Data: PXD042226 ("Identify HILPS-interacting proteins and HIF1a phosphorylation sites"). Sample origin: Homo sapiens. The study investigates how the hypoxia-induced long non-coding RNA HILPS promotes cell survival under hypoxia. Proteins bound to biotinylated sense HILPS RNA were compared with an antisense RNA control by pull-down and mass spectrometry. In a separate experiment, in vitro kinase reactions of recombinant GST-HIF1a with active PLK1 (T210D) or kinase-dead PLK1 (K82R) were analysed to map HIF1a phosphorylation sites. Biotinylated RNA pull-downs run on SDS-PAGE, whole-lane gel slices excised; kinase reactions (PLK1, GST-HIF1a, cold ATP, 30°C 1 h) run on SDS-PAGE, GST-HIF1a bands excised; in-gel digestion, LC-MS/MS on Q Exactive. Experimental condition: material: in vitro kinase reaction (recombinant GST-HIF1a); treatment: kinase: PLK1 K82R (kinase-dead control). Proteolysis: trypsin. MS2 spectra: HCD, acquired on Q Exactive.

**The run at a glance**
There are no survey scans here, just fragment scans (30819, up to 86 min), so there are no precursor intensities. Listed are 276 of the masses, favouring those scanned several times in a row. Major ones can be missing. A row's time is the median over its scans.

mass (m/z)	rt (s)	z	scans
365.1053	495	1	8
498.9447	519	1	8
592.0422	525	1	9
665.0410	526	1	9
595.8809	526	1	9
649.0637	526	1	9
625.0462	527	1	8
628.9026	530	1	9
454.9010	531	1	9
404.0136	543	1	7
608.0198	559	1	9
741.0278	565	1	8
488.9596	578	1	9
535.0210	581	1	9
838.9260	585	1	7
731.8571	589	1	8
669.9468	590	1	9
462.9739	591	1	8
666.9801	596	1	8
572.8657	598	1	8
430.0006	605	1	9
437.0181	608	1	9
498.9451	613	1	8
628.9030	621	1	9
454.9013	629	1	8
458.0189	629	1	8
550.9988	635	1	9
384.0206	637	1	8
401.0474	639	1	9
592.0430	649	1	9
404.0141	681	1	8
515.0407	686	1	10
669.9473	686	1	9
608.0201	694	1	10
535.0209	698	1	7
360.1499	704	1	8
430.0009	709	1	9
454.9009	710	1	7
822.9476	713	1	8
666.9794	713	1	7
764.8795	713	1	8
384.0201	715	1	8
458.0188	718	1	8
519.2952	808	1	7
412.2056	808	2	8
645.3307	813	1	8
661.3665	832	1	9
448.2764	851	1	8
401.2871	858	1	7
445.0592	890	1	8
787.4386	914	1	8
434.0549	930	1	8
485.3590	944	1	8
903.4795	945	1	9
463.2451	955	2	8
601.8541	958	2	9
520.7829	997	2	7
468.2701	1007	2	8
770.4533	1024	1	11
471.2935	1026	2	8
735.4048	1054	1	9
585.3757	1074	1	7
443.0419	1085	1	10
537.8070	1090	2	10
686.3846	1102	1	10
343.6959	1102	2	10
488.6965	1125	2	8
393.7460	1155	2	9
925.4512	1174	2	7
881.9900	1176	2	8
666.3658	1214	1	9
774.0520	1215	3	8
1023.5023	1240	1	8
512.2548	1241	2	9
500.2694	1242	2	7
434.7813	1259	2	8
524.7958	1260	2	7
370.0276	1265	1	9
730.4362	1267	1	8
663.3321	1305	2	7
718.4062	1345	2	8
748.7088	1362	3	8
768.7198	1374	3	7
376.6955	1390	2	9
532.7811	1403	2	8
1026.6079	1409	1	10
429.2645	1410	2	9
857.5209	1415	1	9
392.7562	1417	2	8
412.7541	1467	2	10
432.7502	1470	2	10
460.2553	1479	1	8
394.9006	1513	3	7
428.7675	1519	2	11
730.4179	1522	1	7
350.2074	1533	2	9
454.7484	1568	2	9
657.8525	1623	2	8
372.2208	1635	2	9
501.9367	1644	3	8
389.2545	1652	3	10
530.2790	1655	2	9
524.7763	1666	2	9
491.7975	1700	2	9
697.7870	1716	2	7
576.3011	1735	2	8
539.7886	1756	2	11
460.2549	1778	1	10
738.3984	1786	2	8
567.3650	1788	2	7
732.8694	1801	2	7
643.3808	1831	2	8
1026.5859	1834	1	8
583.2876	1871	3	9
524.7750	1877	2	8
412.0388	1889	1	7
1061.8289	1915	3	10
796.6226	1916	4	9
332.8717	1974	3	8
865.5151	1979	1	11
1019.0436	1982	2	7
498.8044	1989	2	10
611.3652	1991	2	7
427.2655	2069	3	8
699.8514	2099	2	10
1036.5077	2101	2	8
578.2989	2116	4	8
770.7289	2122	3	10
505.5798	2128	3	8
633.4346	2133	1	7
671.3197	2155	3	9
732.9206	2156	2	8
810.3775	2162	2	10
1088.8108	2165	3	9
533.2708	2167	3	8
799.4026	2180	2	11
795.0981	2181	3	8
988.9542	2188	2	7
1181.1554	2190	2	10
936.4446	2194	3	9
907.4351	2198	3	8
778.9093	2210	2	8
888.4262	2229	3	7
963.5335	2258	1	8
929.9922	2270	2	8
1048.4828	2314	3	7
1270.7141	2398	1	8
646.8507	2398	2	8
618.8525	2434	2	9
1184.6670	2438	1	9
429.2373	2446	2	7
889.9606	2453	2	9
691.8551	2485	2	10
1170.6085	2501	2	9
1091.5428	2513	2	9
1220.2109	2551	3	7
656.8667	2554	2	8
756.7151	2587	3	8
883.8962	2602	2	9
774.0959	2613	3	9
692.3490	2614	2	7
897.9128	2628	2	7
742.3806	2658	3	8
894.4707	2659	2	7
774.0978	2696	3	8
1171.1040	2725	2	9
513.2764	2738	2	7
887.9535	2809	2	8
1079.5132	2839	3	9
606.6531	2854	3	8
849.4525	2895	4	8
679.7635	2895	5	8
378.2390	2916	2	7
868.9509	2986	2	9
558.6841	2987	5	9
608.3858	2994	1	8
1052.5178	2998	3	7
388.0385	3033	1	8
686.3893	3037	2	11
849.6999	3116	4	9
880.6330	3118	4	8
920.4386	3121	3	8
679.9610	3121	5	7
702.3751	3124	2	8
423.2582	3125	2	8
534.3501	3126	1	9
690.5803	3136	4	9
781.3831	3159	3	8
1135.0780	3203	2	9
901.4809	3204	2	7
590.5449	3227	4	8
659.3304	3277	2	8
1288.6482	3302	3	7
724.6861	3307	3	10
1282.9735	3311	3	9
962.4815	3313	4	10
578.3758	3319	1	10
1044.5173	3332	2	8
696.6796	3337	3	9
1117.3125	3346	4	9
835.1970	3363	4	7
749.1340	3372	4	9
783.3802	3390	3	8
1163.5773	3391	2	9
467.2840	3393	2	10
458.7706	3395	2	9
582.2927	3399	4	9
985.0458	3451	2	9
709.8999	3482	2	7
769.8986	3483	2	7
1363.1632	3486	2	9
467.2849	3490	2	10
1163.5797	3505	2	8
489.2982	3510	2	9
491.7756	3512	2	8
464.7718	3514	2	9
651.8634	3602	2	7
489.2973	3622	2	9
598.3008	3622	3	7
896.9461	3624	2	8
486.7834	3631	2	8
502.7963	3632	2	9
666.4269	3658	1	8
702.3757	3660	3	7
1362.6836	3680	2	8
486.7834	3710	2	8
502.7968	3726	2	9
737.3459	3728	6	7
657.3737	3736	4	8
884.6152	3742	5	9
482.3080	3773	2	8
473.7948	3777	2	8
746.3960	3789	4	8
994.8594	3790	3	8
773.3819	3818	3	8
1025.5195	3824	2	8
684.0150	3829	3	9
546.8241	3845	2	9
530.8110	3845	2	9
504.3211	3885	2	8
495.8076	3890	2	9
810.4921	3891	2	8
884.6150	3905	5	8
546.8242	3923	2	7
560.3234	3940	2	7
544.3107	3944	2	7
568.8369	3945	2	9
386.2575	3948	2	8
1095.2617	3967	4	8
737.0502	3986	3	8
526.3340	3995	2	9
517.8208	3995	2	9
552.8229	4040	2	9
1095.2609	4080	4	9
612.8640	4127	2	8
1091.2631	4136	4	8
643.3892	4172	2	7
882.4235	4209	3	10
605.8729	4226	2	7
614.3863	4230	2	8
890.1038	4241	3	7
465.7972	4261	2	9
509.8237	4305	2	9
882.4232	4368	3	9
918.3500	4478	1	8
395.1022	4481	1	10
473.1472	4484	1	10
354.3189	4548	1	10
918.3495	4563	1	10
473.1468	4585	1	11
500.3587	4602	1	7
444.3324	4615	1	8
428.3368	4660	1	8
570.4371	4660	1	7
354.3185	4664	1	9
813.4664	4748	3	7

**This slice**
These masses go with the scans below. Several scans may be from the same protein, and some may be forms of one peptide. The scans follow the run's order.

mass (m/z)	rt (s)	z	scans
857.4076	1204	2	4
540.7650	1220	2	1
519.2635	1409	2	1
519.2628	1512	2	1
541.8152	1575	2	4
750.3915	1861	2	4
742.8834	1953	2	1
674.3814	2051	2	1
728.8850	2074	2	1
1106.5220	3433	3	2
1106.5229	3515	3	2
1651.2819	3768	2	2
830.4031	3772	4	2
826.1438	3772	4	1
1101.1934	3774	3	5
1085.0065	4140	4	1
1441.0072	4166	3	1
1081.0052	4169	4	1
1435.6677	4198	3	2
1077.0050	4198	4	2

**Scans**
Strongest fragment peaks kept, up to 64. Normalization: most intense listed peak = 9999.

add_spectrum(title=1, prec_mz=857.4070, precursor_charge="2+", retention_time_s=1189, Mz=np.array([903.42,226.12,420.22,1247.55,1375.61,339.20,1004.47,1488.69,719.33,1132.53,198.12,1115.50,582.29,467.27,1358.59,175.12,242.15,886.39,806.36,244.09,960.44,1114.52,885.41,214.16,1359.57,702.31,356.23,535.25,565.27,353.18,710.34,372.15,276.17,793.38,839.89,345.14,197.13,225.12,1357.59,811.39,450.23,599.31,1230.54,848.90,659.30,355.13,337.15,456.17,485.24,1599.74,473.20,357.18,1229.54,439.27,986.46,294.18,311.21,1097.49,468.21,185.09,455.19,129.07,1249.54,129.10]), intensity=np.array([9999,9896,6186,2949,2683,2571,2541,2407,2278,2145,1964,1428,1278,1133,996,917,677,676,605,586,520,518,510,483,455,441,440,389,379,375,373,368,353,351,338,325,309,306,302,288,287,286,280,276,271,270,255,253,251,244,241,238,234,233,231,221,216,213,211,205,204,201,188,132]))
Annotated peaks: {"y1+": 175.12, "y2+": 276.17, "y4+": 420.22, "y5+": 535.25, "y7+": 719.33, "y8+": 806.36, "y9+": 903.42, "y10+": 1004.47, "y11+": 1132.53, "y12+": 1247.55, "y13+": 1375.61, "y14+": 1488.69, "b2+": 226.12, "b3+": 339.20, "b4+": 467.27, "b5+": 582.29, "b7+": 811.39, "y7-NH3+": 702.31, "y9-H2O+": 885.41, "y9-NH3+": 886.39, "y10-H2O+": 986.46, "y11-H2O+": 1114.52, "y11-NH3+": 1115.50, "y12-H2O+": 1229.54, "y13-H2O+": 1357.59, "y13-NH3+": 1358.59, "y15-NH3+": 1599.74, "b4-NH3+": 450.23, "b5-NH3+": 565.27, "b7-H2O+": 793.38, "a2+": 198.12, "a3+": 311.21, "a4+": 439.27, "internal-PS": 185.09, "internal-QI-CO": 214.16, "internal-QI": 242.15, "internal-QD": 244.09, "internal-DQT": 345.14, "internal-IQD": 357.18, "internal-QDQT": 473.20, "internal-QIQD": 485.24, "y12-H2O+ iso1": 1230.54}
Proposed peptide: PQIQDQTPSPSDGSTR
Confidence: 99%

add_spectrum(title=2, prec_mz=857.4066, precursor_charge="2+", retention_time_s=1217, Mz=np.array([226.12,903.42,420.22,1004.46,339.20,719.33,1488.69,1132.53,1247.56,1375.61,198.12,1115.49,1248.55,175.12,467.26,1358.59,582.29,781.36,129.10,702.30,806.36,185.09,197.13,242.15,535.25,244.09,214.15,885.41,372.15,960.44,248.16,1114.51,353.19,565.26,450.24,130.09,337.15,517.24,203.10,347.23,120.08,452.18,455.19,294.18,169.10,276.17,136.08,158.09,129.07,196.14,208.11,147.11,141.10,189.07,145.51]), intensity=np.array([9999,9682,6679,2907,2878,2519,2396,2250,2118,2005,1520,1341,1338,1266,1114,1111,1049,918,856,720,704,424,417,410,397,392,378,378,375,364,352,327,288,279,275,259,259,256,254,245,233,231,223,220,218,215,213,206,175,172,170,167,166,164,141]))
Same precursor as scan 1 and at about the same time. The peaks in common include scan 1's y7+, y8+, y9+, y10+, y11+, y12+, y13+ and y14+.
Annotated peaks: {"y1+": 175.12, "y2+": 276.17, "y4+": 420.22, "y5+": 535.25, "y7+": 719.33, "y8+": 806.36, "y9+": 903.42, "y10+": 1004.46, "y11+": 1132.53, "y12+": 1247.56, "y13+": 1375.61, "y14+": 1488.69, "b2+": 226.12, "b3+": 339.20, "b4+": 467.26, "b5+": 582.29, "y1-NH3+": 158.09, "y5-H2O+": 517.24, "y7-NH3+": 702.30, "y9-H2O+": 885.41, "y11-H2O+": 1114.51, "y11-NH3+": 1115.49, "y13-NH3+": 1358.59, "b2-H2O+": 208.11, "b4-NH3+": 450.24, "b5-NH3+": 565.26, "a2+": 198.12, "internal-PS": 185.09, "internal-QI-CO": 214.15, "internal-QI": 242.15, "internal-QD": 244.09, "internal-QDQ": 372.15}
Proposed peptide: PQIQDQTPSPSDGSTR
Confidence: 99%

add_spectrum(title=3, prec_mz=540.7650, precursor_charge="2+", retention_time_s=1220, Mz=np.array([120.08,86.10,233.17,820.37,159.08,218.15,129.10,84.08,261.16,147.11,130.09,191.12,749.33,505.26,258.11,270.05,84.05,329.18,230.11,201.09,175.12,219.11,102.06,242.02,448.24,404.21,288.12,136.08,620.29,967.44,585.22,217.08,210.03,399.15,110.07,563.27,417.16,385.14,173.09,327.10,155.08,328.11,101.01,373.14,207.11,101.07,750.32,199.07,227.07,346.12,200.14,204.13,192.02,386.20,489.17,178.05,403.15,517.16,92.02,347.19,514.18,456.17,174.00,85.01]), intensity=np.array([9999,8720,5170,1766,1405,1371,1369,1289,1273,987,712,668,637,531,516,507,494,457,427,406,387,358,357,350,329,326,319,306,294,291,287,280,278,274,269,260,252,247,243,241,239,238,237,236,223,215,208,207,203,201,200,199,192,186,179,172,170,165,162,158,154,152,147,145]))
Annotated peaks: {"y1+": 147.11, "y2+": 218.15, "y3+": 404.21, "y4+": 505.26, "y5+": 620.29, "y6+": 749.33, "y7+": 820.37, "y8+": 967.44, "b2+": 261.16, "y1-H2O+": 129.10, "y1-NH3+": 130.09, "y2-H2O+": 200.14, "y3-H2O+": 386.20, "a2+": 233.17, "internal-AE-CO": 173.09, "internal-FA-CO": 191.12, "internal-DT-H2O": 199.07, "internal-AE": 201.09, "internal-DT": 217.08, "internal-FA": 219.11, "internal-E[+57.0215]A-CO": 230.11, "internal-E[+57.0215]A": 258.11, "internal-TE[+57.0215]": 288.12, "internal-EDT-H2O": 328.11, "internal-EDT": 346.12, "internal-DTE[+57.0215]-H2O": 385.14, "internal-DTE[+57.0215]": 403.15, "internal-AEDT": 417.16, "imm(E-H2O)": 84.05, "imm(K-NH3)": 84.08, "imm(L/I)": 86.10, "imm(E)": 102.06, "imm(F)": 120.08}
Proposed peptide: LFAEDTE[+57.0215]AK
Confidence: 55%
Also possible: LFAE[+57.0215]DTEAK (15%); LFAED[+57.0215]TEAK (5%)
Localization is not certain.

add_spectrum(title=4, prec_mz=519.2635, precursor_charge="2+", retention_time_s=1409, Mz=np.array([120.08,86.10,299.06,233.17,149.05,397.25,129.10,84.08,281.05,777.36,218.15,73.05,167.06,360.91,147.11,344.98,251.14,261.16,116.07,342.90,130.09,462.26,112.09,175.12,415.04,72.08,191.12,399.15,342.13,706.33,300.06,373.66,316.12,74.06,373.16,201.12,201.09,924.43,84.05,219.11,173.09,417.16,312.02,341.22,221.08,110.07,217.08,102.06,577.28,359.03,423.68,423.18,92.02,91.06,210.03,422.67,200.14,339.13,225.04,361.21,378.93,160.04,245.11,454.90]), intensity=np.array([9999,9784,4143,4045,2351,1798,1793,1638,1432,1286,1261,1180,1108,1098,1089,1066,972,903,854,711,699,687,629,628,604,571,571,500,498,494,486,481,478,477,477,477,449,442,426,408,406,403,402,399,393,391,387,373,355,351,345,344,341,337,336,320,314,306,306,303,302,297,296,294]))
Annotated peaks: {"y1+": 147.11, "y2+": 218.15, "y3+": 361.21, "y4+": 462.26, "y5+": 577.28, "y6+": 706.33, "y7+": 777.36, "y8+": 924.43, "b2+": 261.16, "y1-H2O+": 129.10, "y1-NH3+": 130.09, "y2-H2O+": 200.14, "y2-NH3+": 201.12, "a2+": 233.17, "internal-AE-CO": 173.09, "internal-FA-CO": 191.12, "internal-AE": 201.09, "internal-DT": 217.08, "internal-FA": 219.11, "internal-TE[+14.0157]": 245.11, "internal-AED": 316.12, "internal-AEDT": 417.16, "imm(T)": 74.06, "imm(E-H2O)": 84.05, "imm(K-NH3)": 84.08, "imm(L/I)": 86.10, "imm(E)": 102.06, "imm(F)": 120.08}
Proposed peptide: LFAEDTE[+14.0157]AK
Confidence: 75%

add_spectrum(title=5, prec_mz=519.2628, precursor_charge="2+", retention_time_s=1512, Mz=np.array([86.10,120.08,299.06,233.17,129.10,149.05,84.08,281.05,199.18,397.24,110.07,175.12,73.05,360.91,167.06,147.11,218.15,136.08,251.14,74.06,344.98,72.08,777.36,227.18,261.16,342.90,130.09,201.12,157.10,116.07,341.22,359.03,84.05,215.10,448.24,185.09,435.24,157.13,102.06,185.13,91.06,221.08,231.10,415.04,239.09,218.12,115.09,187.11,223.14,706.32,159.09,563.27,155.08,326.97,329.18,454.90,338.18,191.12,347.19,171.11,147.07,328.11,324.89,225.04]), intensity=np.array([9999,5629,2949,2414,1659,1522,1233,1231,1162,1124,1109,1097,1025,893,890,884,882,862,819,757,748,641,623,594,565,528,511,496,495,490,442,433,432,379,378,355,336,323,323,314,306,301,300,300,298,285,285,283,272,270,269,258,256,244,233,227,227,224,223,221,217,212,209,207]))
Annotated peaks: {"y1+": 147.11, "y2+": 218.15, "y3+": 347.19, "y4+": 448.24, "y5+": 563.27, "y6+": 706.32, "y7+": 777.36, "b2+": 261.16, "y1-H2O+": 129.10, "y1-NH3+": 130.09, "y2-NH3+": 201.12, "y3-H2O+": 329.18, "a2+": 233.17, "internal-AE[+14.0157]-CO": 187.11, "internal-AE[+14.0157]": 215.10, "internal-TE": 231.10, "imm(T)": 74.06, "imm(E-H2O)": 84.05, "imm(K-NH3)": 84.08, "imm(L/I)": 86.10, "imm(E)": 102.06, "imm(F)": 120.08}
Proposed peptide: LFAE[+14.0157]DTEAK
Confidence: 70%

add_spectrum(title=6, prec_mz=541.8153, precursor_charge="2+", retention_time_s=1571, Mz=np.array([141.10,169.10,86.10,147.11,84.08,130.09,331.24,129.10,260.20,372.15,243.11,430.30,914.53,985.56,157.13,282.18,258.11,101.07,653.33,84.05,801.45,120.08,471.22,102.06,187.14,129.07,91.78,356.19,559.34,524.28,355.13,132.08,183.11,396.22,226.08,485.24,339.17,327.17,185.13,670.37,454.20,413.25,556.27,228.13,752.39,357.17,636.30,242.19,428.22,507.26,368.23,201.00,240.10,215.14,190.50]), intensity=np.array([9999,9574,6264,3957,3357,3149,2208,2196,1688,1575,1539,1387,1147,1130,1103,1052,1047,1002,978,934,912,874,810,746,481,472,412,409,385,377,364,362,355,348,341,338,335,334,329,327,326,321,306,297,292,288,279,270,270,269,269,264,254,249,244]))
Annotated peaks: {"y1+": 147.11, "y2+": 260.20, "y3+": 331.24, "y4+": 430.30, "y5+": 559.34, "y7+": 801.45, "y8+": 914.53, "y9+": 985.56, "b2+": 169.10, "b3+": 282.18, "b4+": 396.22, "b5+": 524.28, "b6+": 653.33, "b7+": 752.39, "y1-H2O+": 129.10, "y1-NH3+": 130.09, "y2-H2O+": 242.19, "y6-NH3+": 670.37, "b5-NH3+": 507.26, "b6-NH3+": 636.30, "a2+": 141.10, "a4+": 368.23, "internal-AL-CO": 157.13, "internal-AL": 185.13, "internal-LN": 228.13, "internal-QE-H2O": 240.10, "internal-NQ": 243.11, "internal-QE": 258.11, "internal-QEV-H2O": 339.17, "internal-LNQ": 356.19, "internal-QEV": 357.17, "internal-NQE": 372.15, "internal-QEVA": 428.22, "internal-NQEV": 471.22, "internal-LNQE": 485.24, "imm(E-H2O)": 84.05, "imm(K-NH3)": 84.08, "imm(L/I)": 86.10, "imm(Q)": 101.07, "imm(E)": 102.06}
Proposed peptide: PALNQEVALK
Confidence: 99%

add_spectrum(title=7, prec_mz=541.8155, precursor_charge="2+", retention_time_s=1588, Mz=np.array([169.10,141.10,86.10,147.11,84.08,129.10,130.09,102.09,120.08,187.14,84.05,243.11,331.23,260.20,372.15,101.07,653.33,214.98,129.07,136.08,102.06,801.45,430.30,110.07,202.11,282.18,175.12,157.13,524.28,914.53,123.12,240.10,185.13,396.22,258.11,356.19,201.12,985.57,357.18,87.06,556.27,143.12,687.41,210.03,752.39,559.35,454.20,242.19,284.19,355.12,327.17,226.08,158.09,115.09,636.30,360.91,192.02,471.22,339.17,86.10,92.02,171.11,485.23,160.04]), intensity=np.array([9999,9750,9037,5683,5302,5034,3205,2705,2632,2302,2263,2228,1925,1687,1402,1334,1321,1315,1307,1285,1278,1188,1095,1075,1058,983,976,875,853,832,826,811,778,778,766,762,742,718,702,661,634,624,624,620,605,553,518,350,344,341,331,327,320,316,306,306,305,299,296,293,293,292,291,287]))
The same precursor as scan 6 and at about the same time. The peaks in common include scan 6's y1+, y2+, y3+, y4+, y5+, y7+, y8+ and y9+.
Annotated peaks: {"y1+": 147.11, "y2+": 260.20, "y3+": 331.23, "y4+": 430.30, "y5+": 559.35, "y6+": 687.41, "y7+": 801.45, "y8+": 914.53, "y9+": 985.57, "b2+": 169.10, "b3+": 282.18, "b4+": 396.22, "b5+": 524.28, "b6+": 653.33, "b7+": 752.39, "y1-H2O+": 129.10, "y1-NH3+": 130.09, "y2-H2O+": 242.19, "b6-NH3+": 636.30, "a2+": 141.10, "internal-VA-CO": 143.12, "internal-AL-CO": 157.13, "internal-VA": 171.11, "internal-AL": 185.13, "internal-QE-H2O": 240.10, "internal-NQ": 243.11, "internal-QE": 258.11, "internal-QEV-H2O": 339.17, "internal-LNQ": 356.19, "internal-QEV": 357.18, "internal-NQE": 372.15, "internal-NQEV": 471.22, "internal-LNQE": 485.23, "imm(E-H2O)": 84.05, "imm(K-NH3)": 84.08, "imm(L/I)": 86.10, "imm(N)": 87.06, "imm(Q)": 101.07, "imm(E)": 102.06}
Proposed peptide: PALNQEVALK
Confidence: 99%

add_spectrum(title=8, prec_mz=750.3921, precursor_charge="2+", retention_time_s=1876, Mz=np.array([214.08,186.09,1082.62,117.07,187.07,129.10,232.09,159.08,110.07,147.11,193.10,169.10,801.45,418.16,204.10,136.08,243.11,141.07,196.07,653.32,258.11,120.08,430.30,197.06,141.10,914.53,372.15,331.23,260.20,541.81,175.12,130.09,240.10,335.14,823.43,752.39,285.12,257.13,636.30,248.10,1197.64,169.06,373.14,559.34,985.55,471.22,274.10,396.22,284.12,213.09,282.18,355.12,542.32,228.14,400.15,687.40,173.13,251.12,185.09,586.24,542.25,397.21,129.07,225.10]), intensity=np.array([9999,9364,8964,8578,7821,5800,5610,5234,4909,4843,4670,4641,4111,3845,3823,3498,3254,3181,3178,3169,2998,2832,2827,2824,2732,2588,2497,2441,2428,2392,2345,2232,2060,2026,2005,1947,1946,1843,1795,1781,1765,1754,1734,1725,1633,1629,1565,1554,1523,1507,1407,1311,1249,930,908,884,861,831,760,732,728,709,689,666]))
Relative to scan 7, the neutral mass is about 417.15 Da heavier. The peaks in common include scan 7's y2+, y3+, y4+, y5+, y6+, y7+, y8+ and y9+. Moved by the same mass: scan 7's b2+ to 586.24 (b6+ here).
Annotated peaks: {"y1+": 147.11, "y2+": 260.20, "y3+": 331.23, "y4+": 430.30, "y5+": 559.34, "y6+": 687.40, "y7+": 801.45, "y8+": 914.53, "y9+": 985.55, "y10+": 1082.62, "y10++": 541.81, "y11+": 1197.64, "b2+": 232.09, "b4+": 418.16, "b6+": 586.24, "y1-H2O+": 129.10, "y1-NH3+": 130.09, "y5-NH3+": 542.32, "b2-H2O+": 214.08, "b3-H2O+": 285.12, "b4-H2O+": 400.15, "a1+": 117.07, "a2+": 204.10, "internal-SA-H2O": 141.07, "internal-PA-CO": 141.10, "internal-SA": 159.08, "internal-PA": 169.10, "internal-DP-CO": 185.09, "internal-AD": 187.07, "internal-DP": 213.09, "internal-LN": 228.14, "internal-QE-H2O": 240.10, "internal-NQ": 243.11, "internal-QE": 258.11, "internal-SAD": 274.10, "internal-PAL": 282.18, "internal-ADP": 284.12, "internal-NQE": 372.15, "internal-PALN": 396.22, "internal-DPAL": 397.21, "internal-NQEV": 471.22, "internal-PALNQE": 653.32}
Proposed peptide: [+57.0215]-SSADPALNQEVALK
Confidence: 70%

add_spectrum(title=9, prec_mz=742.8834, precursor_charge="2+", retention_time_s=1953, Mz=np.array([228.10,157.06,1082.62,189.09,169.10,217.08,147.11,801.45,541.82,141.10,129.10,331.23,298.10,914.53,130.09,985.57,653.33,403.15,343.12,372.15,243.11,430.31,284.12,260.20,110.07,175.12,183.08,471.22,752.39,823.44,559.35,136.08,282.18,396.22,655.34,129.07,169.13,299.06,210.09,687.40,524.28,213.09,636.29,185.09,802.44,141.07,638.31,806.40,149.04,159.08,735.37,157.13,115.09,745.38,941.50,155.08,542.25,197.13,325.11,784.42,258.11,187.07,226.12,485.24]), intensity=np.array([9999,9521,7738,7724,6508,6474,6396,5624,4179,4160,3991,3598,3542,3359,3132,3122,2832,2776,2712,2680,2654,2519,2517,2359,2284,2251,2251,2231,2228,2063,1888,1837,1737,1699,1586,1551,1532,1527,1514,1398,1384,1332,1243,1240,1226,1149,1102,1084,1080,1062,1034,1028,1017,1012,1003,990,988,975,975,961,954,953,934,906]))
Against scan 7, the neutral mass is about 402.14 Da heavier. Shared peaks include that scan's y2+, y3+, y4+, y5+, y6+, y7+, y8+ and y9+.
Annotated peaks: {"y1+": 147.11, "y2+": 260.20, "y3+": 331.23, "y4+": 430.31, "y5+": 559.35, "y6+": 687.40, "y7+": 801.45, "y8+": 914.53, "y9+": 985.57, "y10+": 1082.62, "y10++": 541.82, "b2+": 217.08, "b4+": 403.15, "y1-H2O+": 129.10, "y1-NH3+": 130.09, "y7-NH3+": 784.42, "a2+": 189.09, "internal-PAL": 282.18, "internal-ADP": 284.12, "internal-NQE": 372.15, "internal-PALN": 396.22, "internal-NQEV": 471.22, "internal-LNQE": 485.24, "internal-PALNQ": 524.28, "internal-PALNQE": 653.33}
Proposed peptide: [+42.0106]-SSADPALNQEVALK
Confidence: 60%

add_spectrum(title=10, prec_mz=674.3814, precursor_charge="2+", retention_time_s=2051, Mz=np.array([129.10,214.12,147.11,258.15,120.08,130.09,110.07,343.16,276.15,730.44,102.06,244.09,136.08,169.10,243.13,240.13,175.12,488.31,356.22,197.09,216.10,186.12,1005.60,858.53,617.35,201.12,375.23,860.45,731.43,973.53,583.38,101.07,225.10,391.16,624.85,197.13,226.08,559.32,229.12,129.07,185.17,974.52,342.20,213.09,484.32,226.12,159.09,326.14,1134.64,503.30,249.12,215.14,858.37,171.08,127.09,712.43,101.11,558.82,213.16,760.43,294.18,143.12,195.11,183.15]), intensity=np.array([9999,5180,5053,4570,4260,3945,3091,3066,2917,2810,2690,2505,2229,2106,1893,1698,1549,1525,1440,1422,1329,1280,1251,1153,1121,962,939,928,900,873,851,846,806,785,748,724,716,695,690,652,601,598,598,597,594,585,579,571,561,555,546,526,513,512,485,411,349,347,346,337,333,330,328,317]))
Annotated peaks: {"y1+": 147.11, "y2+": 276.15, "y3+": 375.23, "y4+": 488.31, "y5+": 617.35, "y6+": 730.44, "y7+": 858.53, "y8+": 1005.60, "y8++": 503.30, "y9+": 1134.64, "y10++": 624.85, "b2+": 214.12, "b3+": 343.16, "b7+": 860.45, "b8+": 973.53, "y1-H2O+": 129.10, "y1-NH3+": 130.09, "y2-H2O+": 258.15, "y6-H2O+": 712.43, "y9-H2O++": 558.82, "y9-NH3++": 559.32, "b2-NH3+": 197.09, "b3-NH3+": 326.14, "a2+": 186.12, "internal-LV-CO": 185.17, "internal-VE-CO": 201.12, "internal-LV": 213.16, "internal-LE-CO": 215.14, "internal-NE-CO": 216.10, "internal-NE-H2O": 226.08, "internal-VE": 229.12, "internal-LE": 243.13, "internal-NE": 244.09, "internal-ELV": 342.20, "internal-LEL": 356.22, "internal-NEF": 391.16, "internal-KLEL": 484.32, "imm(K)": 101.11, "imm(E)": 102.06, "imm(F)": 120.08}
Proposed peptide: VNEFKLELVEK
Confidence: 99%

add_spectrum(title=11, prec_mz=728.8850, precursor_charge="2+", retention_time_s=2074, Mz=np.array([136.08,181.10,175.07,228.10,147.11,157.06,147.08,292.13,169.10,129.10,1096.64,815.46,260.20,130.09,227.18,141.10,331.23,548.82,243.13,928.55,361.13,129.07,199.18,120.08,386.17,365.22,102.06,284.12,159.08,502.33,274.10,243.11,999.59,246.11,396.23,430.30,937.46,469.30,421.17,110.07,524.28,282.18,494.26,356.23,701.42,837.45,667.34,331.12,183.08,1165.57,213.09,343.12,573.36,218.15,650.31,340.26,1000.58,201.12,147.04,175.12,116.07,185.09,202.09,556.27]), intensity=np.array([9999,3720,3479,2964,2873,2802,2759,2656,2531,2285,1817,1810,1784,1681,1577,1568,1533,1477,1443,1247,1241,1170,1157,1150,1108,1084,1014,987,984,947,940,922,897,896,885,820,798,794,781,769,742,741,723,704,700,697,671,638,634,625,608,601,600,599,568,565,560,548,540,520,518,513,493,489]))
Relative to scan 7, the neutral mass is about 374.14 Da heavier. The peaks in common include scan 7's y1+, y2+, y3+ and y4+.
Annotated peaks: {"y1+": 147.11, "y2+": 260.20, "y3+": 331.23, "y4+": 430.30, "y5+": 573.36, "y6+": 701.42, "y7+": 815.46, "y8+": 928.55, "y9+": 999.59, "y10+": 1096.64, "y10++": 548.82, "b2+": 175.07, "b3+": 246.11, "b4+": 361.13, "y1-H2O+": 129.10, "y1-NH3+": 130.09, "b2-H2O+": 157.06, "b3-H2O+": 228.10, "b4-H2O+": 343.12, "a2+": 147.08, "internal-SAD": 274.10, "internal-PAL": 282.18, "internal-ADP": 284.12, "internal-NQE[+14.0157]": 386.17, "internal-PALN": 396.23, "internal-PALNQ": 524.28, "internal-PALNQE[+14.0157]": 667.34}
Proposed peptide: SSADPALNQE[+14.0157]VALK
Confidence: 90%

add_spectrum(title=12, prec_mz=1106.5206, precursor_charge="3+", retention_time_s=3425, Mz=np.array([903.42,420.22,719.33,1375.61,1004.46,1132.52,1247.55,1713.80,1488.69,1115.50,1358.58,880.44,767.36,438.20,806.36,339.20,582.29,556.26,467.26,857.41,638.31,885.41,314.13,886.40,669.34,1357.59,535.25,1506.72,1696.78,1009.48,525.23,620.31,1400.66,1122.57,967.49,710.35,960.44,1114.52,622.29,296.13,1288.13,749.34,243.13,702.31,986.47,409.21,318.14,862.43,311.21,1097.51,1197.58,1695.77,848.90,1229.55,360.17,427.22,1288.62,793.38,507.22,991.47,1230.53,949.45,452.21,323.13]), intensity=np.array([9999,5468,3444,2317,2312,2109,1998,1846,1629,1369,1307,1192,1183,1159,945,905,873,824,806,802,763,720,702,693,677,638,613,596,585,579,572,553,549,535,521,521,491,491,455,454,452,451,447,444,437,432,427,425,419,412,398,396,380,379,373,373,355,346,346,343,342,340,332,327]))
Against scan 1, this peptide measures about 1603.74 Da heavier. Recurring here: scan 1's y7+, y8+, y9+, y10+, y11+, y12+, y13+ and y14+.
Annotated peaks: {"y4+": 420.22, "y5+": 535.25, "y7+": 719.33, "y7++": 360.17, "y8+": 806.36, "y9+": 903.42, "y9++": 452.21, "y10+": 1004.46, "y11+": 1132.52, "y12+": 1247.55, "y13+": 1375.61, "y14+": 1488.69, "y16+": 1713.80, "y16++": 857.41, "b2+": 243.13, "b7+": 767.36, "b8+": 880.44, "b9+": 1009.48, "b10+": 1122.57, "y7-NH3+": 702.31, "y9-H2O+": 885.41, "y9-NH3+": 886.40, "y11-H2O+": 1114.52, "y11-NH3+": 1115.50, "y12-NH3+": 1230.53, "y13-H2O+": 1357.59, "y13-NH3+": 1358.58, "y16-NH3+": 1696.78, "b7-H2O+": 749.34, "b8-H2O+": 862.43, "b9-H2O+": 991.47, "internal-PES-H2O": 296.13, "internal-PES": 314.13, "internal-PQI": 339.20, "internal-PESL": 427.22, "internal-EPNP": 438.20, "internal-PQIQ": 467.26, "internal-PNPES": 525.23, "internal-PESLE": 556.26, "internal-PQIQD": 582.29, "internal-PNPESL": 638.31, "internal-PESLEL": 669.34, "internal-PQIQDQ": 710.35}
Proposed peptide: LEPNPESLELSFTM[+15.9949]PQIQDQTPSPSDGSTR
Confidence: 98%

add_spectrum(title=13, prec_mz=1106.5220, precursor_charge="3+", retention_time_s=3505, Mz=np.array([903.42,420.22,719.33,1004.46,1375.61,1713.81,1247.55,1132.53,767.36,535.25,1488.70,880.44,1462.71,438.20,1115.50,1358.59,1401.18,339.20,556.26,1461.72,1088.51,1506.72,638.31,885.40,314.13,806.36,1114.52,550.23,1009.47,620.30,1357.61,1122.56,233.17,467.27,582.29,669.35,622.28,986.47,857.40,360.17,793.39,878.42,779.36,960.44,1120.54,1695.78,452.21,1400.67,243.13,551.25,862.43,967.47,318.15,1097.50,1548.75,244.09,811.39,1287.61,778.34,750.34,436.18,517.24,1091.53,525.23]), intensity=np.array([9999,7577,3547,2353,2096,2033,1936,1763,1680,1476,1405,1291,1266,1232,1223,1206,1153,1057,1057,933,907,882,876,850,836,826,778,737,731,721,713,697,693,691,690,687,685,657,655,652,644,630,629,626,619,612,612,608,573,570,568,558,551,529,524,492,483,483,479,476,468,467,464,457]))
Same precursor as scan 12. The peaks in common include scan 12's y9++, y10+, y11+, y12+, y13+, y14+, y16+ and y16++.
Annotated peaks: {"y4+": 420.22, "y5+": 535.25, "y6+": 622.28, "y7+": 719.33, "y7++": 360.17, "y8+": 806.36, "y9+": 903.42, "y9++": 452.21, "y10+": 1004.46, "y11+": 1132.53, "y12+": 1247.55, "y13+": 1375.61, "y14+": 1488.70, "y16+": 1713.81, "y16++": 857.40, "b2+": 243.13, "b7+": 767.36, "b8+": 880.44, "b10+": 1122.56, "y5-H2O+": 517.24, "y9-H2O+": 885.40, "y11-H2O+": 1114.52, "y11-NH3+": 1115.50, "y13-H2O+": 1357.61, "y13-NH3+": 1358.59, "y16-H2O+": 1695.78, "b7-NH3+": 750.34, "b8-H2O+": 862.43, "internal-QD": 244.09, "internal-PES": 314.13, "internal-PQI": 339.20, "internal-PNPES": 525.23, "internal-PESLE": 556.26, "internal-PQIQD": 582.29, "internal-PNPESL": 638.31, "internal-PESLEL": 669.35}
Proposed peptide: LEPNPESLELSFTM[+15.9949]PQIQDQTPSPSDGSTR
Confidence: 98%

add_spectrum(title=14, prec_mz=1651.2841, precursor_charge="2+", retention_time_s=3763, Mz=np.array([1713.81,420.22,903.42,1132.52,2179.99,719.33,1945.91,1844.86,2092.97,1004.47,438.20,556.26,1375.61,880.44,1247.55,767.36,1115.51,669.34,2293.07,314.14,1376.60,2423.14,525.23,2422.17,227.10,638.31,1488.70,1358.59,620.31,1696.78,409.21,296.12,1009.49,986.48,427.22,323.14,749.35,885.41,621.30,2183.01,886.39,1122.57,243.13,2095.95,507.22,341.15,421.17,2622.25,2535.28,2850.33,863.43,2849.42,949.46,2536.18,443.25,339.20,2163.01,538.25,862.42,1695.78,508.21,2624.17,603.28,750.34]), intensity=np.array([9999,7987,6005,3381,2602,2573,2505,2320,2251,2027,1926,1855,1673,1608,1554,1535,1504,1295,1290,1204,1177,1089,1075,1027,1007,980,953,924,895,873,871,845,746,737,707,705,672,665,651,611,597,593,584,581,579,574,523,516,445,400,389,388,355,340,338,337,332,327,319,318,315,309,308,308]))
Compared with scan 12, this peptide measures about 15.99 Da lighter. Recurring here: scan 12's y7+, y9+, y10+, y11+, y12+, y13+, y14+ and y16+.
Annotated peaks: {"y4+": 420.22, "y7+": 719.33, "y9+": 903.42, "y10+": 1004.47, "y11+": 1132.52, "y12+": 1247.55, "y13+": 1375.61, "y14+": 1488.70, "y16+": 1713.81, "y17+": 1844.86, "y18+": 1945.91, "y19+": 2092.97, "y20+": 2179.99, "y21+": 2293.07, "y22+": 2422.17, "y24+": 2622.25, "b2+": 243.13, "b7+": 767.36, "b8+": 880.44, "b9+": 1009.49, "b10+": 1122.57, "y9-H2O+": 885.41, "y9-NH3+": 886.39, "y11-NH3+": 1115.51, "y13-NH3+": 1358.59, "y16-H2O+": 1695.78, "y16-NH3+": 1696.78, "b7-H2O+": 749.35, "b7-NH3+": 750.34, "b8-H2O+": 862.42, "b8-NH3+": 863.43, "internal-EP": 227.10, "internal-PES-H2O": 296.12, "internal-PES": 314.14, "internal-EPN-H2O": 323.14, "internal-PQI": 339.20, "internal-EPN": 341.15, "internal-PESL": 427.22, "internal-EPNP": 438.20, "internal-SLEL": 443.25, "internal-PESLE": 556.26, "internal-PNPESL": 638.31, "internal-PESLEL": 669.34}
Proposed peptide: LEPNPESLELSFTMPQIQDQTPSPSDGSTR
Confidence: 99%

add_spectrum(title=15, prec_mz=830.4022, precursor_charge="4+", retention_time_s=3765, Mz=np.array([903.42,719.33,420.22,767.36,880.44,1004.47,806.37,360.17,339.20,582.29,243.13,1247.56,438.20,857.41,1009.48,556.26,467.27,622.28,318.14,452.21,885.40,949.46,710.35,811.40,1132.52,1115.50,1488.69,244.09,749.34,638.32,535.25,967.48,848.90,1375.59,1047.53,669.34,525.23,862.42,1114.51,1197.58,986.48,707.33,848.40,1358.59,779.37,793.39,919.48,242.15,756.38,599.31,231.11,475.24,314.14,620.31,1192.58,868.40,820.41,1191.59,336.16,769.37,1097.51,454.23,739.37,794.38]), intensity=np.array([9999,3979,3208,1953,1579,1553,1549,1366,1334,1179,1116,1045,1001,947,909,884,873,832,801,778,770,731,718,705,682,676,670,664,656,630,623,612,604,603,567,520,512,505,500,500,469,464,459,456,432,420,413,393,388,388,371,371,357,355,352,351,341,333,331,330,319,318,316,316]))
Annotated peaks: {"y4+": 420.22, "y5+": 535.25, "y6+": 622.28, "y7+": 719.33, "y7++": 360.17, "y8+": 806.37, "y9+": 903.42, "y9++": 452.21, "y10+": 1004.47, "y11+": 1132.52, "y12+": 1247.56, "y14+": 1488.69, "y16++": 857.41, "b2+": 243.13, "b4+": 454.23, "b7+": 767.36, "b8+": 880.44, "b9+": 1009.48, "y9-H2O+": 885.40, "y11-H2O+": 1114.51, "y11-NH3+": 1115.50, "y13-NH3+": 1358.59, "y16-H2O++": 848.40, "y16-NH3++": 848.90, "b7-H2O+": 749.34, "b11-H2O+": 1191.59, "b11-NH3+": 1192.58, "internal-QI": 242.15, "internal-QD": 244.09, "internal-PES": 314.14, "internal-SFT-H2O": 318.14, "internal-SFT": 336.16, "internal-PQI": 339.20, "internal-EPNP": 438.20, "internal-PQIQ": 467.27, "internal-PNPES": 525.23, "internal-PESLE": 556.26, "internal-PQIQD": 582.29, "internal-PNPESL": 638.32, "internal-PESLEL": 669.34}
Proposed peptide: LEPNPESLELSFTM[+15.9949]PQIQDQTPSPSDGSTR as its M+1 isotope
Confidence: 90%

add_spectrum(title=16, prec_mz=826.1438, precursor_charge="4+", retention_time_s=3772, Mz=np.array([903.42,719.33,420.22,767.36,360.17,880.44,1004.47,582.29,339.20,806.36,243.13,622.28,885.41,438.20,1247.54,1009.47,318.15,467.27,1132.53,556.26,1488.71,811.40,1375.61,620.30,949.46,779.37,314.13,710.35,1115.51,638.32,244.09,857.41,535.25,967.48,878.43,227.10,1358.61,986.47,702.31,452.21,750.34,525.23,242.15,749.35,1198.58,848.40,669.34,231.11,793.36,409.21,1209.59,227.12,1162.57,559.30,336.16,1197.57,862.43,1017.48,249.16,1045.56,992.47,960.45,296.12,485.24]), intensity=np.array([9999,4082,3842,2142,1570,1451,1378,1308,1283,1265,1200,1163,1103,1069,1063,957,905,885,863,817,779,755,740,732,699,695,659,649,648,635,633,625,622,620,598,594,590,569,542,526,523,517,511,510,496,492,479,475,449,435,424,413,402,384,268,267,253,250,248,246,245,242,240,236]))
Same neutral mass as scan 14, in a different charge state and at about the same time. Shared peaks include scan 14's y4+, y7+, y9+, y10+, y11+, y12+, y13+ and y14+.
Annotated peaks: {"y4+": 420.22, "y5+": 535.25, "y6+": 622.28, "y7+": 719.33, "y7++": 360.17, "y8+": 806.36, "y9+": 903.42, "y9++": 452.21, "y10+": 1004.47, "y11+": 1132.53, "y12+": 1247.54, "y13+": 1375.61, "y14+": 1488.71, "y16++": 857.41, "b2+": 243.13, "b7+": 767.36, "b8+": 880.44, "b9+": 1009.47, "b11+": 1209.59, "y7-NH3+": 702.31, "y9-H2O+": 885.41, "y10-H2O+": 986.47, "y11-NH3+": 1115.51, "y16-H2O++": 848.40, "b7-H2O+": 749.35, "b7-NH3+": 750.34, "b8-H2O+": 862.43, "b9-NH3+": 992.47, "internal-EP": 227.10, "internal-QI": 242.15, "internal-QD": 244.09, "internal-PES-H2O": 296.12, "internal-PES": 314.13, "internal-SFT-H2O": 318.15, "internal-SFT": 336.16, "internal-PQI": 339.20, "internal-EPNP": 438.20, "internal-QIQD": 485.24, "internal-PNPES": 525.23, "internal-PESLE": 556.26, "internal-PQIQD": 582.29, "internal-PNPESL": 638.32, "internal-PESLEL": 669.34, "internal-PQIQDQ": 710.35}
Proposed peptide: LEPNPESLELSFTMPQIQDQTPSPSDGSTR
Confidence: 98%

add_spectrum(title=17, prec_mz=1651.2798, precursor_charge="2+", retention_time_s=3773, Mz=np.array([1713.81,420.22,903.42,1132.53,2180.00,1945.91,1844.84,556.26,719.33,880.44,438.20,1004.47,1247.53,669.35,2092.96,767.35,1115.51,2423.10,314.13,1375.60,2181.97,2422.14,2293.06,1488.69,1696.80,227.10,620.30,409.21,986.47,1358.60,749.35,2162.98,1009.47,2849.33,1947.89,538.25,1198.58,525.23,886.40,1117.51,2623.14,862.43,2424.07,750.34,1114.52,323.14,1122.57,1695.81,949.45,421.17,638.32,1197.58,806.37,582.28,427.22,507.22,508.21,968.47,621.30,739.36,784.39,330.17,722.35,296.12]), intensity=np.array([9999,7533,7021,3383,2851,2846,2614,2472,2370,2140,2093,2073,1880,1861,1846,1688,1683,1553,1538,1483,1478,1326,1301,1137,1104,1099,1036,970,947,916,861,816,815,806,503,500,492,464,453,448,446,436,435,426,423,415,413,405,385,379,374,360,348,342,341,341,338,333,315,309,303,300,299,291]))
The same neutral mass as scan 16, at another charge and at about the same time. The peaks in common include that scan's y7+, y8+, y9+, y10+, y11+, y12+, y13+ and y14+.
Annotated peaks: {"y4+": 420.22, "y7+": 719.33, "y8+": 806.37, "y9+": 903.42, "y10+": 1004.47, "y11+": 1132.53, "y12+": 1247.53, "y13+": 1375.60, "y14+": 1488.69, "y16+": 1713.81, "y17+": 1844.84, "y18+": 1945.91, "y19+": 2092.96, "y20+": 2180.00, "y21+": 2293.06, "y22+": 2422.14, "b7+": 767.35, "b8+": 880.44, "b9+": 1009.47, "b10+": 1122.57, "y9-NH3+": 886.40, "y10-H2O+": 986.47, "y11-H2O+": 1114.52, "y11-NH3+": 1115.51, "y13-NH3+": 1358.60, "y16-H2O+": 1695.81, "y16-NH3+": 1696.80, "y20-NH3+": 2162.98, "b7-H2O+": 749.35, "b7-NH3+": 750.34, "b8-H2O+": 862.43, "a7+": 739.36, "internal-EP": 227.10, "internal-PES-H2O": 296.12, "internal-PES": 314.13, "internal-ESL": 330.17, "internal-PESL": 427.22, "internal-EPNP": 438.20, "internal-PNPES": 525.23, "internal-PESLE": 556.26, "internal-PNPESL": 638.32, "internal-PESLEL": 669.35}
Proposed peptide: LEPNPESLELSFTMPQIQDQTPSPSDGSTR
Confidence: 95%
Also possible: LEPNPSELELSFTMPQIQDQTPSPSDGSTR (5%)
These differ by one swap of neighbours.

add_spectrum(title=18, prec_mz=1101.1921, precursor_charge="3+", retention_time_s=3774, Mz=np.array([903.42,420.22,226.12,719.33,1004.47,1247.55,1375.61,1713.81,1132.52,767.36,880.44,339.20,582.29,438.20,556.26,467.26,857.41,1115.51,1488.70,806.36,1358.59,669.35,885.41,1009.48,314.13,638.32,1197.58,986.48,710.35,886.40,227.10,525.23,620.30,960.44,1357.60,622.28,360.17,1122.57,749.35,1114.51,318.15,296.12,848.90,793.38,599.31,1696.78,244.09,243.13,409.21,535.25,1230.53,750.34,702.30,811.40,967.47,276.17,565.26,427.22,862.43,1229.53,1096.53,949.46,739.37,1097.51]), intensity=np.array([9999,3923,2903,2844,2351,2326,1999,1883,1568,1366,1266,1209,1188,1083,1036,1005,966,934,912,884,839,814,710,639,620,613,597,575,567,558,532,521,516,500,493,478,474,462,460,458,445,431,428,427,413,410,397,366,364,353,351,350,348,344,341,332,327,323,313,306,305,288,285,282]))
The same neutral mass as scan 14, at another charge and at about the same time. Recurring here: that scan's y7+, y9+, y10+, y11+, y12+, y13+, y14+ and y16+.
Annotated peaks: {"y2+": 276.17, "y4+": 420.22, "y5+": 535.25, "y6+": 622.28, "y7+": 719.33, "y7++": 360.17, "y8+": 806.36, "y9+": 903.42, "y10+": 1004.47, "y11+": 1132.52, "y12+": 1247.55, "y13+": 1375.61, "y14+": 1488.70, "y16+": 1713.81, "y16++": 857.41, "b2+": 243.13, "b7+": 767.36, "b8+": 880.44, "b9+": 1009.48, "b10+": 1122.57, "y9-H2O+": 885.41, "y9-NH3+": 886.40, "y11-H2O+": 1114.51, "y11-NH3+": 1115.51, "y12-H2O+": 1229.53, "y12-NH3+": 1230.53, "y13-H2O+": 1357.60, "y13-NH3+": 1358.59, "y16-NH3+": 1696.78, "y16-NH3++": 848.90, "b7-H2O+": 749.35, "b8-H2O+": 862.43, "a7+": 739.37, "internal-PQ": 226.12, "internal-EP": 227.10, "internal-QD": 244.09, "internal-PES-H2O": 296.12, "internal-PES": 314.13, "internal-PQI": 339.20, "internal-PESL": 427.22, "internal-EPNP": 438.20, "internal-PQIQ": 467.26, "internal-PNPES": 525.23, "internal-PESLE": 556.26, "internal-PQIQD": 582.29, "internal-PNPESL": 638.32, "internal-PESLEL": 669.35, "internal-PQIQDQ": 710.35}
Proposed peptide: LEPNPESLELSFTMPQIQDQTPSPSDGSTR
Confidence: 95%

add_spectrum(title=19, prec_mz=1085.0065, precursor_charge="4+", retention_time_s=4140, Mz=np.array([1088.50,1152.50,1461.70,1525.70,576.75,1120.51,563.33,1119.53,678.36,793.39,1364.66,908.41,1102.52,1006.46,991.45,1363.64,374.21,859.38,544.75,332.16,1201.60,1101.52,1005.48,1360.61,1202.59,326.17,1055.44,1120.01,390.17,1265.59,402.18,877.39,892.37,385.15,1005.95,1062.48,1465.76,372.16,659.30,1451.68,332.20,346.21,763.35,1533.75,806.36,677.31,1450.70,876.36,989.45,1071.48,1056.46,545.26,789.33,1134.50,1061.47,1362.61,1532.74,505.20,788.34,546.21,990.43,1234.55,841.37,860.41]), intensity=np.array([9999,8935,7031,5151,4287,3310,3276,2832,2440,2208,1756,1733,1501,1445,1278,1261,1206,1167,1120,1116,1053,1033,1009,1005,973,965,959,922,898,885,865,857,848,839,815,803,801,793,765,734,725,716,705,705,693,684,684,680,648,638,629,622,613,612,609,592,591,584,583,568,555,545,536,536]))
Annotated peaks: {"y4+": 563.33, "y5+": 678.36, "y6+": 793.39, "y7+": 908.41, "y8+": 1055.44, "y9+": 1152.50, "y9++": 576.75, "y10+": 1265.59, "y12+": 1525.70, "y12++": 763.35, "b3+": 332.20, "b6+": 677.31, "b7+": 806.36, "b8+": 877.39, "b9+": 1005.48, "b10+": 1119.53, "b12+": 1363.64, "b13+": 1450.70, "b18++": 1005.95, "b19++": 1062.48, "b20++": 1120.01, "y8-CH4SO+": 991.45, "y9-CH4SO+": 1088.50, "y9-H2O+": 1134.50, "y9-CH4SO++": 544.75, "y11-CH4SO+": 1364.66, "y12-CH4SO+": 1461.70, "y13-CH4SO+": 1532.74, "b6-H2O+": 659.30, "b7-H2O+": 788.34, "b8-H2O+": 859.38, "b10-H2O+": 1101.52, "b10-NH3+": 1102.52, "b14-H2O+": 1533.75, "b24-NH3++": 1362.61, "internal-PFS": 332.16, "internal-LEM[+15.9949]-H2O": 372.16, "internal-PYI": 374.21, "internal-LEM[+15.9949]": 390.17, "internal-DLEM[+15.9949]": 505.20}
Proposed peptide: LFAEDTEAKNPFSTQDTDLDLEM[+15.9949]LAPYIPM[+15.9949]DDDFQLR
Confidence: 99%

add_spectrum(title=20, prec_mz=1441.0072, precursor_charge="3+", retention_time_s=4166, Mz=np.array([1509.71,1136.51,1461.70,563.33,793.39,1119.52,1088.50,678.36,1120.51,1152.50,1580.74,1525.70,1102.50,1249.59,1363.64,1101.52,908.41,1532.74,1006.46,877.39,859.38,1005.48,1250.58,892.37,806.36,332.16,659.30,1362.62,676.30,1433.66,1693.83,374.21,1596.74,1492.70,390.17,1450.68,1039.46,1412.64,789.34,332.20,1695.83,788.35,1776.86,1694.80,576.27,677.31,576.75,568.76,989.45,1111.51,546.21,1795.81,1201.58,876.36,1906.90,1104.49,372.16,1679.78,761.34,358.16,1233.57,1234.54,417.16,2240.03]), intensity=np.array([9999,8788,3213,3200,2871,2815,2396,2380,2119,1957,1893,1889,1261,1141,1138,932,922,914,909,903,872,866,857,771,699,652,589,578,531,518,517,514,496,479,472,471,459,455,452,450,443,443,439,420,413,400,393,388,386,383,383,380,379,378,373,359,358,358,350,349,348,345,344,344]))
Relative to scan 19, the neutral mass is about 16.00 Da lighter. Shared peaks include that scan's b9+, b10+, b12+, b13+, y4+, y5+, y6+ and y7+. Shifted by that mass, divided by the ion's charge: that scan's y8+ to 1039.46, y9+ to 1136.51, y9++ to 568.76, y10+ to 1249.59, y12+ to 1509.71.
Annotated peaks: {"y4+": 563.33, "y5+": 678.36, "y6+": 793.39, "y7+": 908.41, "y8+": 1039.46, "y9+": 1136.51, "y9++": 568.76, "y10+": 1249.59, "y11+": 1412.64, "y12+": 1509.71, "y13+": 1580.74, "y14+": 1693.83, "b3+": 332.20, "b5+": 576.27, "b6+": 677.31, "b7+": 806.36, "b8+": 877.39, "b9+": 1005.48, "b10+": 1119.52, "b12+": 1363.64, "b13+": 1450.68, "b15+": 1679.78, "y12-NH3+": 1492.70, "y15-CH4SO+": 1776.86, "b6-H2O+": 659.30, "b7-H2O+": 788.35, "b8-H2O+": 859.38, "b10-H2O+": 1101.52, "b10-NH3+": 1102.50, "b13-NH3+": 1433.66, "b20-NH3++": 1111.51, "b24-NH3++": 1362.62, "internal-PFS": 332.16, "internal-DLE": 358.16, "internal-LEM[+15.9949]-H2O": 372.16, "internal-PYI": 374.21, "internal-LEM[+15.9949]": 390.17, "internal-AEDT": 417.16, "internal-PFSTQD": 676.30}
Proposed peptide: LFAEDTEAKNPFSTQDTDLDLEM[+15.9949]LAPYIPMDDDFQLR
Confidence: 99%

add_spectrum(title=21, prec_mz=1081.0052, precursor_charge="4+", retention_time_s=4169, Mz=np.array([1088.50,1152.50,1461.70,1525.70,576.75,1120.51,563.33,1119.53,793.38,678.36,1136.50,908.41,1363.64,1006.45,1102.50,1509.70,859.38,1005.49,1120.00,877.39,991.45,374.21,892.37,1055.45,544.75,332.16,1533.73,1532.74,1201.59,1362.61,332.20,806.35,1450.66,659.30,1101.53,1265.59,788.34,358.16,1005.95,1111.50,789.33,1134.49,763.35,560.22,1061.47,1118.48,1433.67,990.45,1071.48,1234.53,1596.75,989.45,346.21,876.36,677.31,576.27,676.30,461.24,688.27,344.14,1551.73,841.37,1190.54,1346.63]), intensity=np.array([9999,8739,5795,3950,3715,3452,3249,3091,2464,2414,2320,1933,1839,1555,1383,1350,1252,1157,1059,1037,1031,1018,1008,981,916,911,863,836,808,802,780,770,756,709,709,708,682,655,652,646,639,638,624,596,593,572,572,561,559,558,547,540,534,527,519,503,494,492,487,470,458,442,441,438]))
The same neutral mass as scan 20, at another charge and at about the same time. A modification may sit on another residue here, which would move the fragments between the two sites. Recurring here: scan 20's b8+, b9+, b10+, b12+, y4+, y5+, y6+ and y7+.
Annotated peaks: {"y4+": 563.33, "y5+": 678.36, "y6+": 793.38, "y7+": 908.41, "y8+": 1055.45, "y9+": 1152.50, "y9++": 576.75, "y10+": 1265.59, "y12+": 1525.70, "y12++": 763.35, "y13+": 1596.75, "b3+": 332.20, "b4+": 461.24, "b5+": 576.27, "b6+": 677.31, "b7+": 806.35, "b8+": 877.39, "b9+": 1005.49, "b10+": 1119.53, "b12+": 1363.64, "b14+": 1551.73, "b18++": 1005.95, "b20++": 1120.00, "y8-CH4SO+": 991.45, "y9-CH4SO+": 1088.50, "y9-H2O+": 1134.49, "y9-CH4SO++": 544.75, "y10-CH4SO+": 1201.59, "y12-CH4SO+": 1461.70, "y13-CH4SO+": 1532.74, "b6-H2O+": 659.30, "b7-H2O+": 788.34, "b8-H2O+": 859.38, "b10-H2O+": 1101.53, "b10-NH3+": 1102.50, "b12-NH3+": 1346.63, "b13-NH3+": 1433.67, "b14-H2O+": 1533.73, "b20-NH3++": 1111.50, "internal-PFS": 332.16, "internal-DLD": 344.14, "internal-DLE": 358.16, "internal-PYI": 374.21, "internal-PFSTQD": 676.30, "b18++ iso1": 1006.45}
Proposed peptide: LFAEDTEAKNPFSTQDTDLDLEMLAPYIPM[+15.9949]DDDFQLR
Confidence: 99%

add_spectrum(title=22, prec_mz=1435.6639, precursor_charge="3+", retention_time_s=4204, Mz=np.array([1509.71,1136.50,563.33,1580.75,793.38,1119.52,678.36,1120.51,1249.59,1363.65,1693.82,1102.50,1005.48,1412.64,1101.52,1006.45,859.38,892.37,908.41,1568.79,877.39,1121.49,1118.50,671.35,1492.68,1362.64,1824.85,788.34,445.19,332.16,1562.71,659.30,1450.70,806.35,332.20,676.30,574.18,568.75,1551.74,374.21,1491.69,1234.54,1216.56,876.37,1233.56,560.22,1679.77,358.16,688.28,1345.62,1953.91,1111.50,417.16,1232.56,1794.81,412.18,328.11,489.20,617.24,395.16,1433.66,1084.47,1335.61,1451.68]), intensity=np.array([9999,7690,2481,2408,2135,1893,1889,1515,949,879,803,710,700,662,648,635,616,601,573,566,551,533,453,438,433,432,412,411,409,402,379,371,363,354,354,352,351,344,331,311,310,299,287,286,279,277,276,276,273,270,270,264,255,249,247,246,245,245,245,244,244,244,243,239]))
Against scan 21, the neutral mass is about 16.02 Da lighter. Recurring here: scan 21's b9+, b10+, b12+, b14+, y4+, y5+, y6+ and y7+. Shifted by that mass, divided by the ion's charge: that scan's y9++ to 568.75, y10+ to 1249.59, y12+ to 1509.71, y13+ to 1580.75.
Annotated peaks: {"y4+": 563.33, "y5+": 678.36, "y6+": 793.38, "y7+": 908.41, "y9+": 1136.50, "y9++": 568.75, "y10+": 1249.59, "y11+": 1412.64, "y12+": 1509.71, "y13+": 1580.75, "y14+": 1693.82, "y15+": 1824.85, "y16+": 1953.91, "b3+": 332.20, "b7+": 806.35, "b8+": 877.39, "b9+": 1005.48, "b10+": 1119.52, "b12+": 1363.65, "b13+": 1450.70, "b14+": 1551.74, "b15+": 1679.77, "b16+": 1794.81, "y9-H2O+": 1118.50, "y10-NH3+": 1232.56, "y12-H2O+": 1491.69, "y12-NH3+": 1492.68, "y13-H2O+": 1562.71, "b6-H2O+": 659.30, "b7-H2O+": 788.34, "b8-H2O+": 859.38, "b10-H2O+": 1101.52, "b10-NH3+": 1102.50, "b12-H2O+": 1345.62, "b13-NH3+": 1433.66, "b20-NH3++": 1111.50, "internal-PFS": 332.16, "internal-DLE": 358.16, "internal-PYI": 374.21, "internal-AEDT": 417.16, "internal-DTDL": 445.19, "internal-DLEM": 489.20, "internal-PMDDD": 574.18, "y10-NH3+ iso1": 1233.56}
Proposed peptide: LFAEDTEAKNPFSTQDTDLDLEMLAPYIPMDDDFQLR
Confidence: 99%

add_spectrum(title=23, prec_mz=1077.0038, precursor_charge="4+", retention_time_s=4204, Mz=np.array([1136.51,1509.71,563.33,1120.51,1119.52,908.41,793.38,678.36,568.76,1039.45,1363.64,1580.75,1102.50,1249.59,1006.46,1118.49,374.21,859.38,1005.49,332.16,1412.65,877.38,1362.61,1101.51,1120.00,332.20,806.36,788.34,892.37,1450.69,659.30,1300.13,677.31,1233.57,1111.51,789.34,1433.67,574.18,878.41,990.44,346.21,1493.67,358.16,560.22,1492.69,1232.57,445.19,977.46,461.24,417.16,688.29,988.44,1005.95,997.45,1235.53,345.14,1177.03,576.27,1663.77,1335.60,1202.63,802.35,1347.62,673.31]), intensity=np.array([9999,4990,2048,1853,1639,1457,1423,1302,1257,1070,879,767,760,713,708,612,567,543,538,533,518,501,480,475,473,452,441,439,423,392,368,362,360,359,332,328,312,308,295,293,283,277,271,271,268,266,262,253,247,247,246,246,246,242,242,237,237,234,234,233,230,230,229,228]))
Same neutral mass as scan 22, in a different charge state and at about the same time. Recurring here: that scan's y6+, y7+, y9+, y9++, y10+, y11+, y12+ and y13+.
Annotated peaks: {"y4+": 563.33, "y5+": 678.36, "y6+": 793.38, "y7+": 908.41, "y8+": 1039.45, "y9+": 1136.51, "y9++": 568.76, "y10+": 1249.59, "y11+": 1412.65, "y12+": 1509.71, "y13+": 1580.75, "y16++": 977.46, "b3+": 332.20, "b4+": 461.24, "b5+": 576.27, "b6+": 677.31, "b7+": 806.36, "b8+": 877.38, "b9+": 1005.49, "b10+": 1119.52, "b12+": 1363.64, "b13+": 1450.69, "b18++": 1005.95, "b20++": 1120.00, "y9-H2O+": 1118.49, "y10-NH3+": 1232.57, "y12-NH3+": 1492.69, "b6-H2O+": 659.30, "b7-H2O+": 788.34, "b8-H2O+": 859.38, "b10-H2O+": 1101.51, "b10-NH3+": 1102.50, "b13-NH3+": 1433.67, "b18-NH3++": 997.45, "b20-NH3++": 1111.51, "internal-PFS": 332.16, "internal-TQD": 345.14, "internal-DLE": 358.16, "internal-PYI": 374.21, "internal-AEDT": 417.16, "internal-DTDL": 445.19, "internal-PMDDD": 574.18, "y10-NH3+ iso1": 1233.57}
Proposed peptide: LFAEDTEAKNPFSTQDTDLDLEMLAPYIPMDDDFQLR
Confidence: 99%

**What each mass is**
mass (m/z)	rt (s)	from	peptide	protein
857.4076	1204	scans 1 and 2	PQIQDQTPSPSDGSTR	HIF1A
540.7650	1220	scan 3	LFAEDTE[+57.0215]AK (uncertain)	HIF1A, if the peptide is right
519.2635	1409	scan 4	LFAEDTE[+14.0157]AK (uncertain)	HIF1A, if the peptide is right
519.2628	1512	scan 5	LFAE[+14.0157]DTEAK (uncertain)	HIF1A, if the peptide is right
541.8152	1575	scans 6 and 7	PALNQEVALK	HIF1A
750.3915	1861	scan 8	[+57.0215]-SSADPALNQEVALK (uncertain)	HIF1A, if the peptide is right
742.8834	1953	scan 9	[+42.0106]-SSADPALNQEVALK (uncertain)	HIF1A, if the peptide is right
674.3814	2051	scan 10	VNEFKLELVEK	HIF1A
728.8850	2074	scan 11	SSADPALNQE[+14.0157]VALK	HIF1A
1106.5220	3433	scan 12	LEPNPESLELSFTM[+15.9949]PQIQDQTPSPSDGSTR	HIF1A
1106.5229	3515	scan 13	LEPNPESLELSFTM[+15.9949]PQIQDQTPSPSDGSTR	HIF1A
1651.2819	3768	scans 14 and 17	LEPNPESLELSFTMPQIQDQTPSPSDGSTR	HIF1A
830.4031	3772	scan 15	LEPNPESLELSFTM[+15.9949]PQIQDQTPSPSDGSTR as its M+1 isotope	HIF1A
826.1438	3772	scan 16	LEPNPESLELSFTMPQIQDQTPSPSDGSTR	HIF1A
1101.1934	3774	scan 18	LEPNPESLELSFTMPQIQDQTPSPSDGSTR	HIF1A
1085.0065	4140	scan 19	LFAEDTEAKNPFSTQDTDLDLEM[+15.9949]LAPYIPM[+15.9949]DDDFQLR	HIF1A
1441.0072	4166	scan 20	LFAEDTEAKNPFSTQDTDLDLEM[+15.9949]LAPYIPMDDDFQLR	HIF1A
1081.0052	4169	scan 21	LFAEDTEAKNPFSTQDTDLDLEMLAPYIPM[+15.9949]DDDFQLR	HIF1A
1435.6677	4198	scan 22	LFAEDTEAKNPFSTQDTDLDLEMLAPYIPMDDDFQLR	HIF1A
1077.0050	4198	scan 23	LFAEDTEAKNPFSTQDTDLDLEMLAPYIPMDDDFQLR	HIF1A

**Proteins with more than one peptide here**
- Scans 1, 2, 6, 7, 10, 11, 12, 13, 14, 15, 16, 17, 18, 19, 20, 21, 22 and 23: 6 peptides of Hypoxia-inducible factor 1-alpha (HIF1A, Q16665). These scans cover residues 464-507 and 528-575 of its 826 residues. Scans 3, 4, 5, 8 and 9 may belong here too.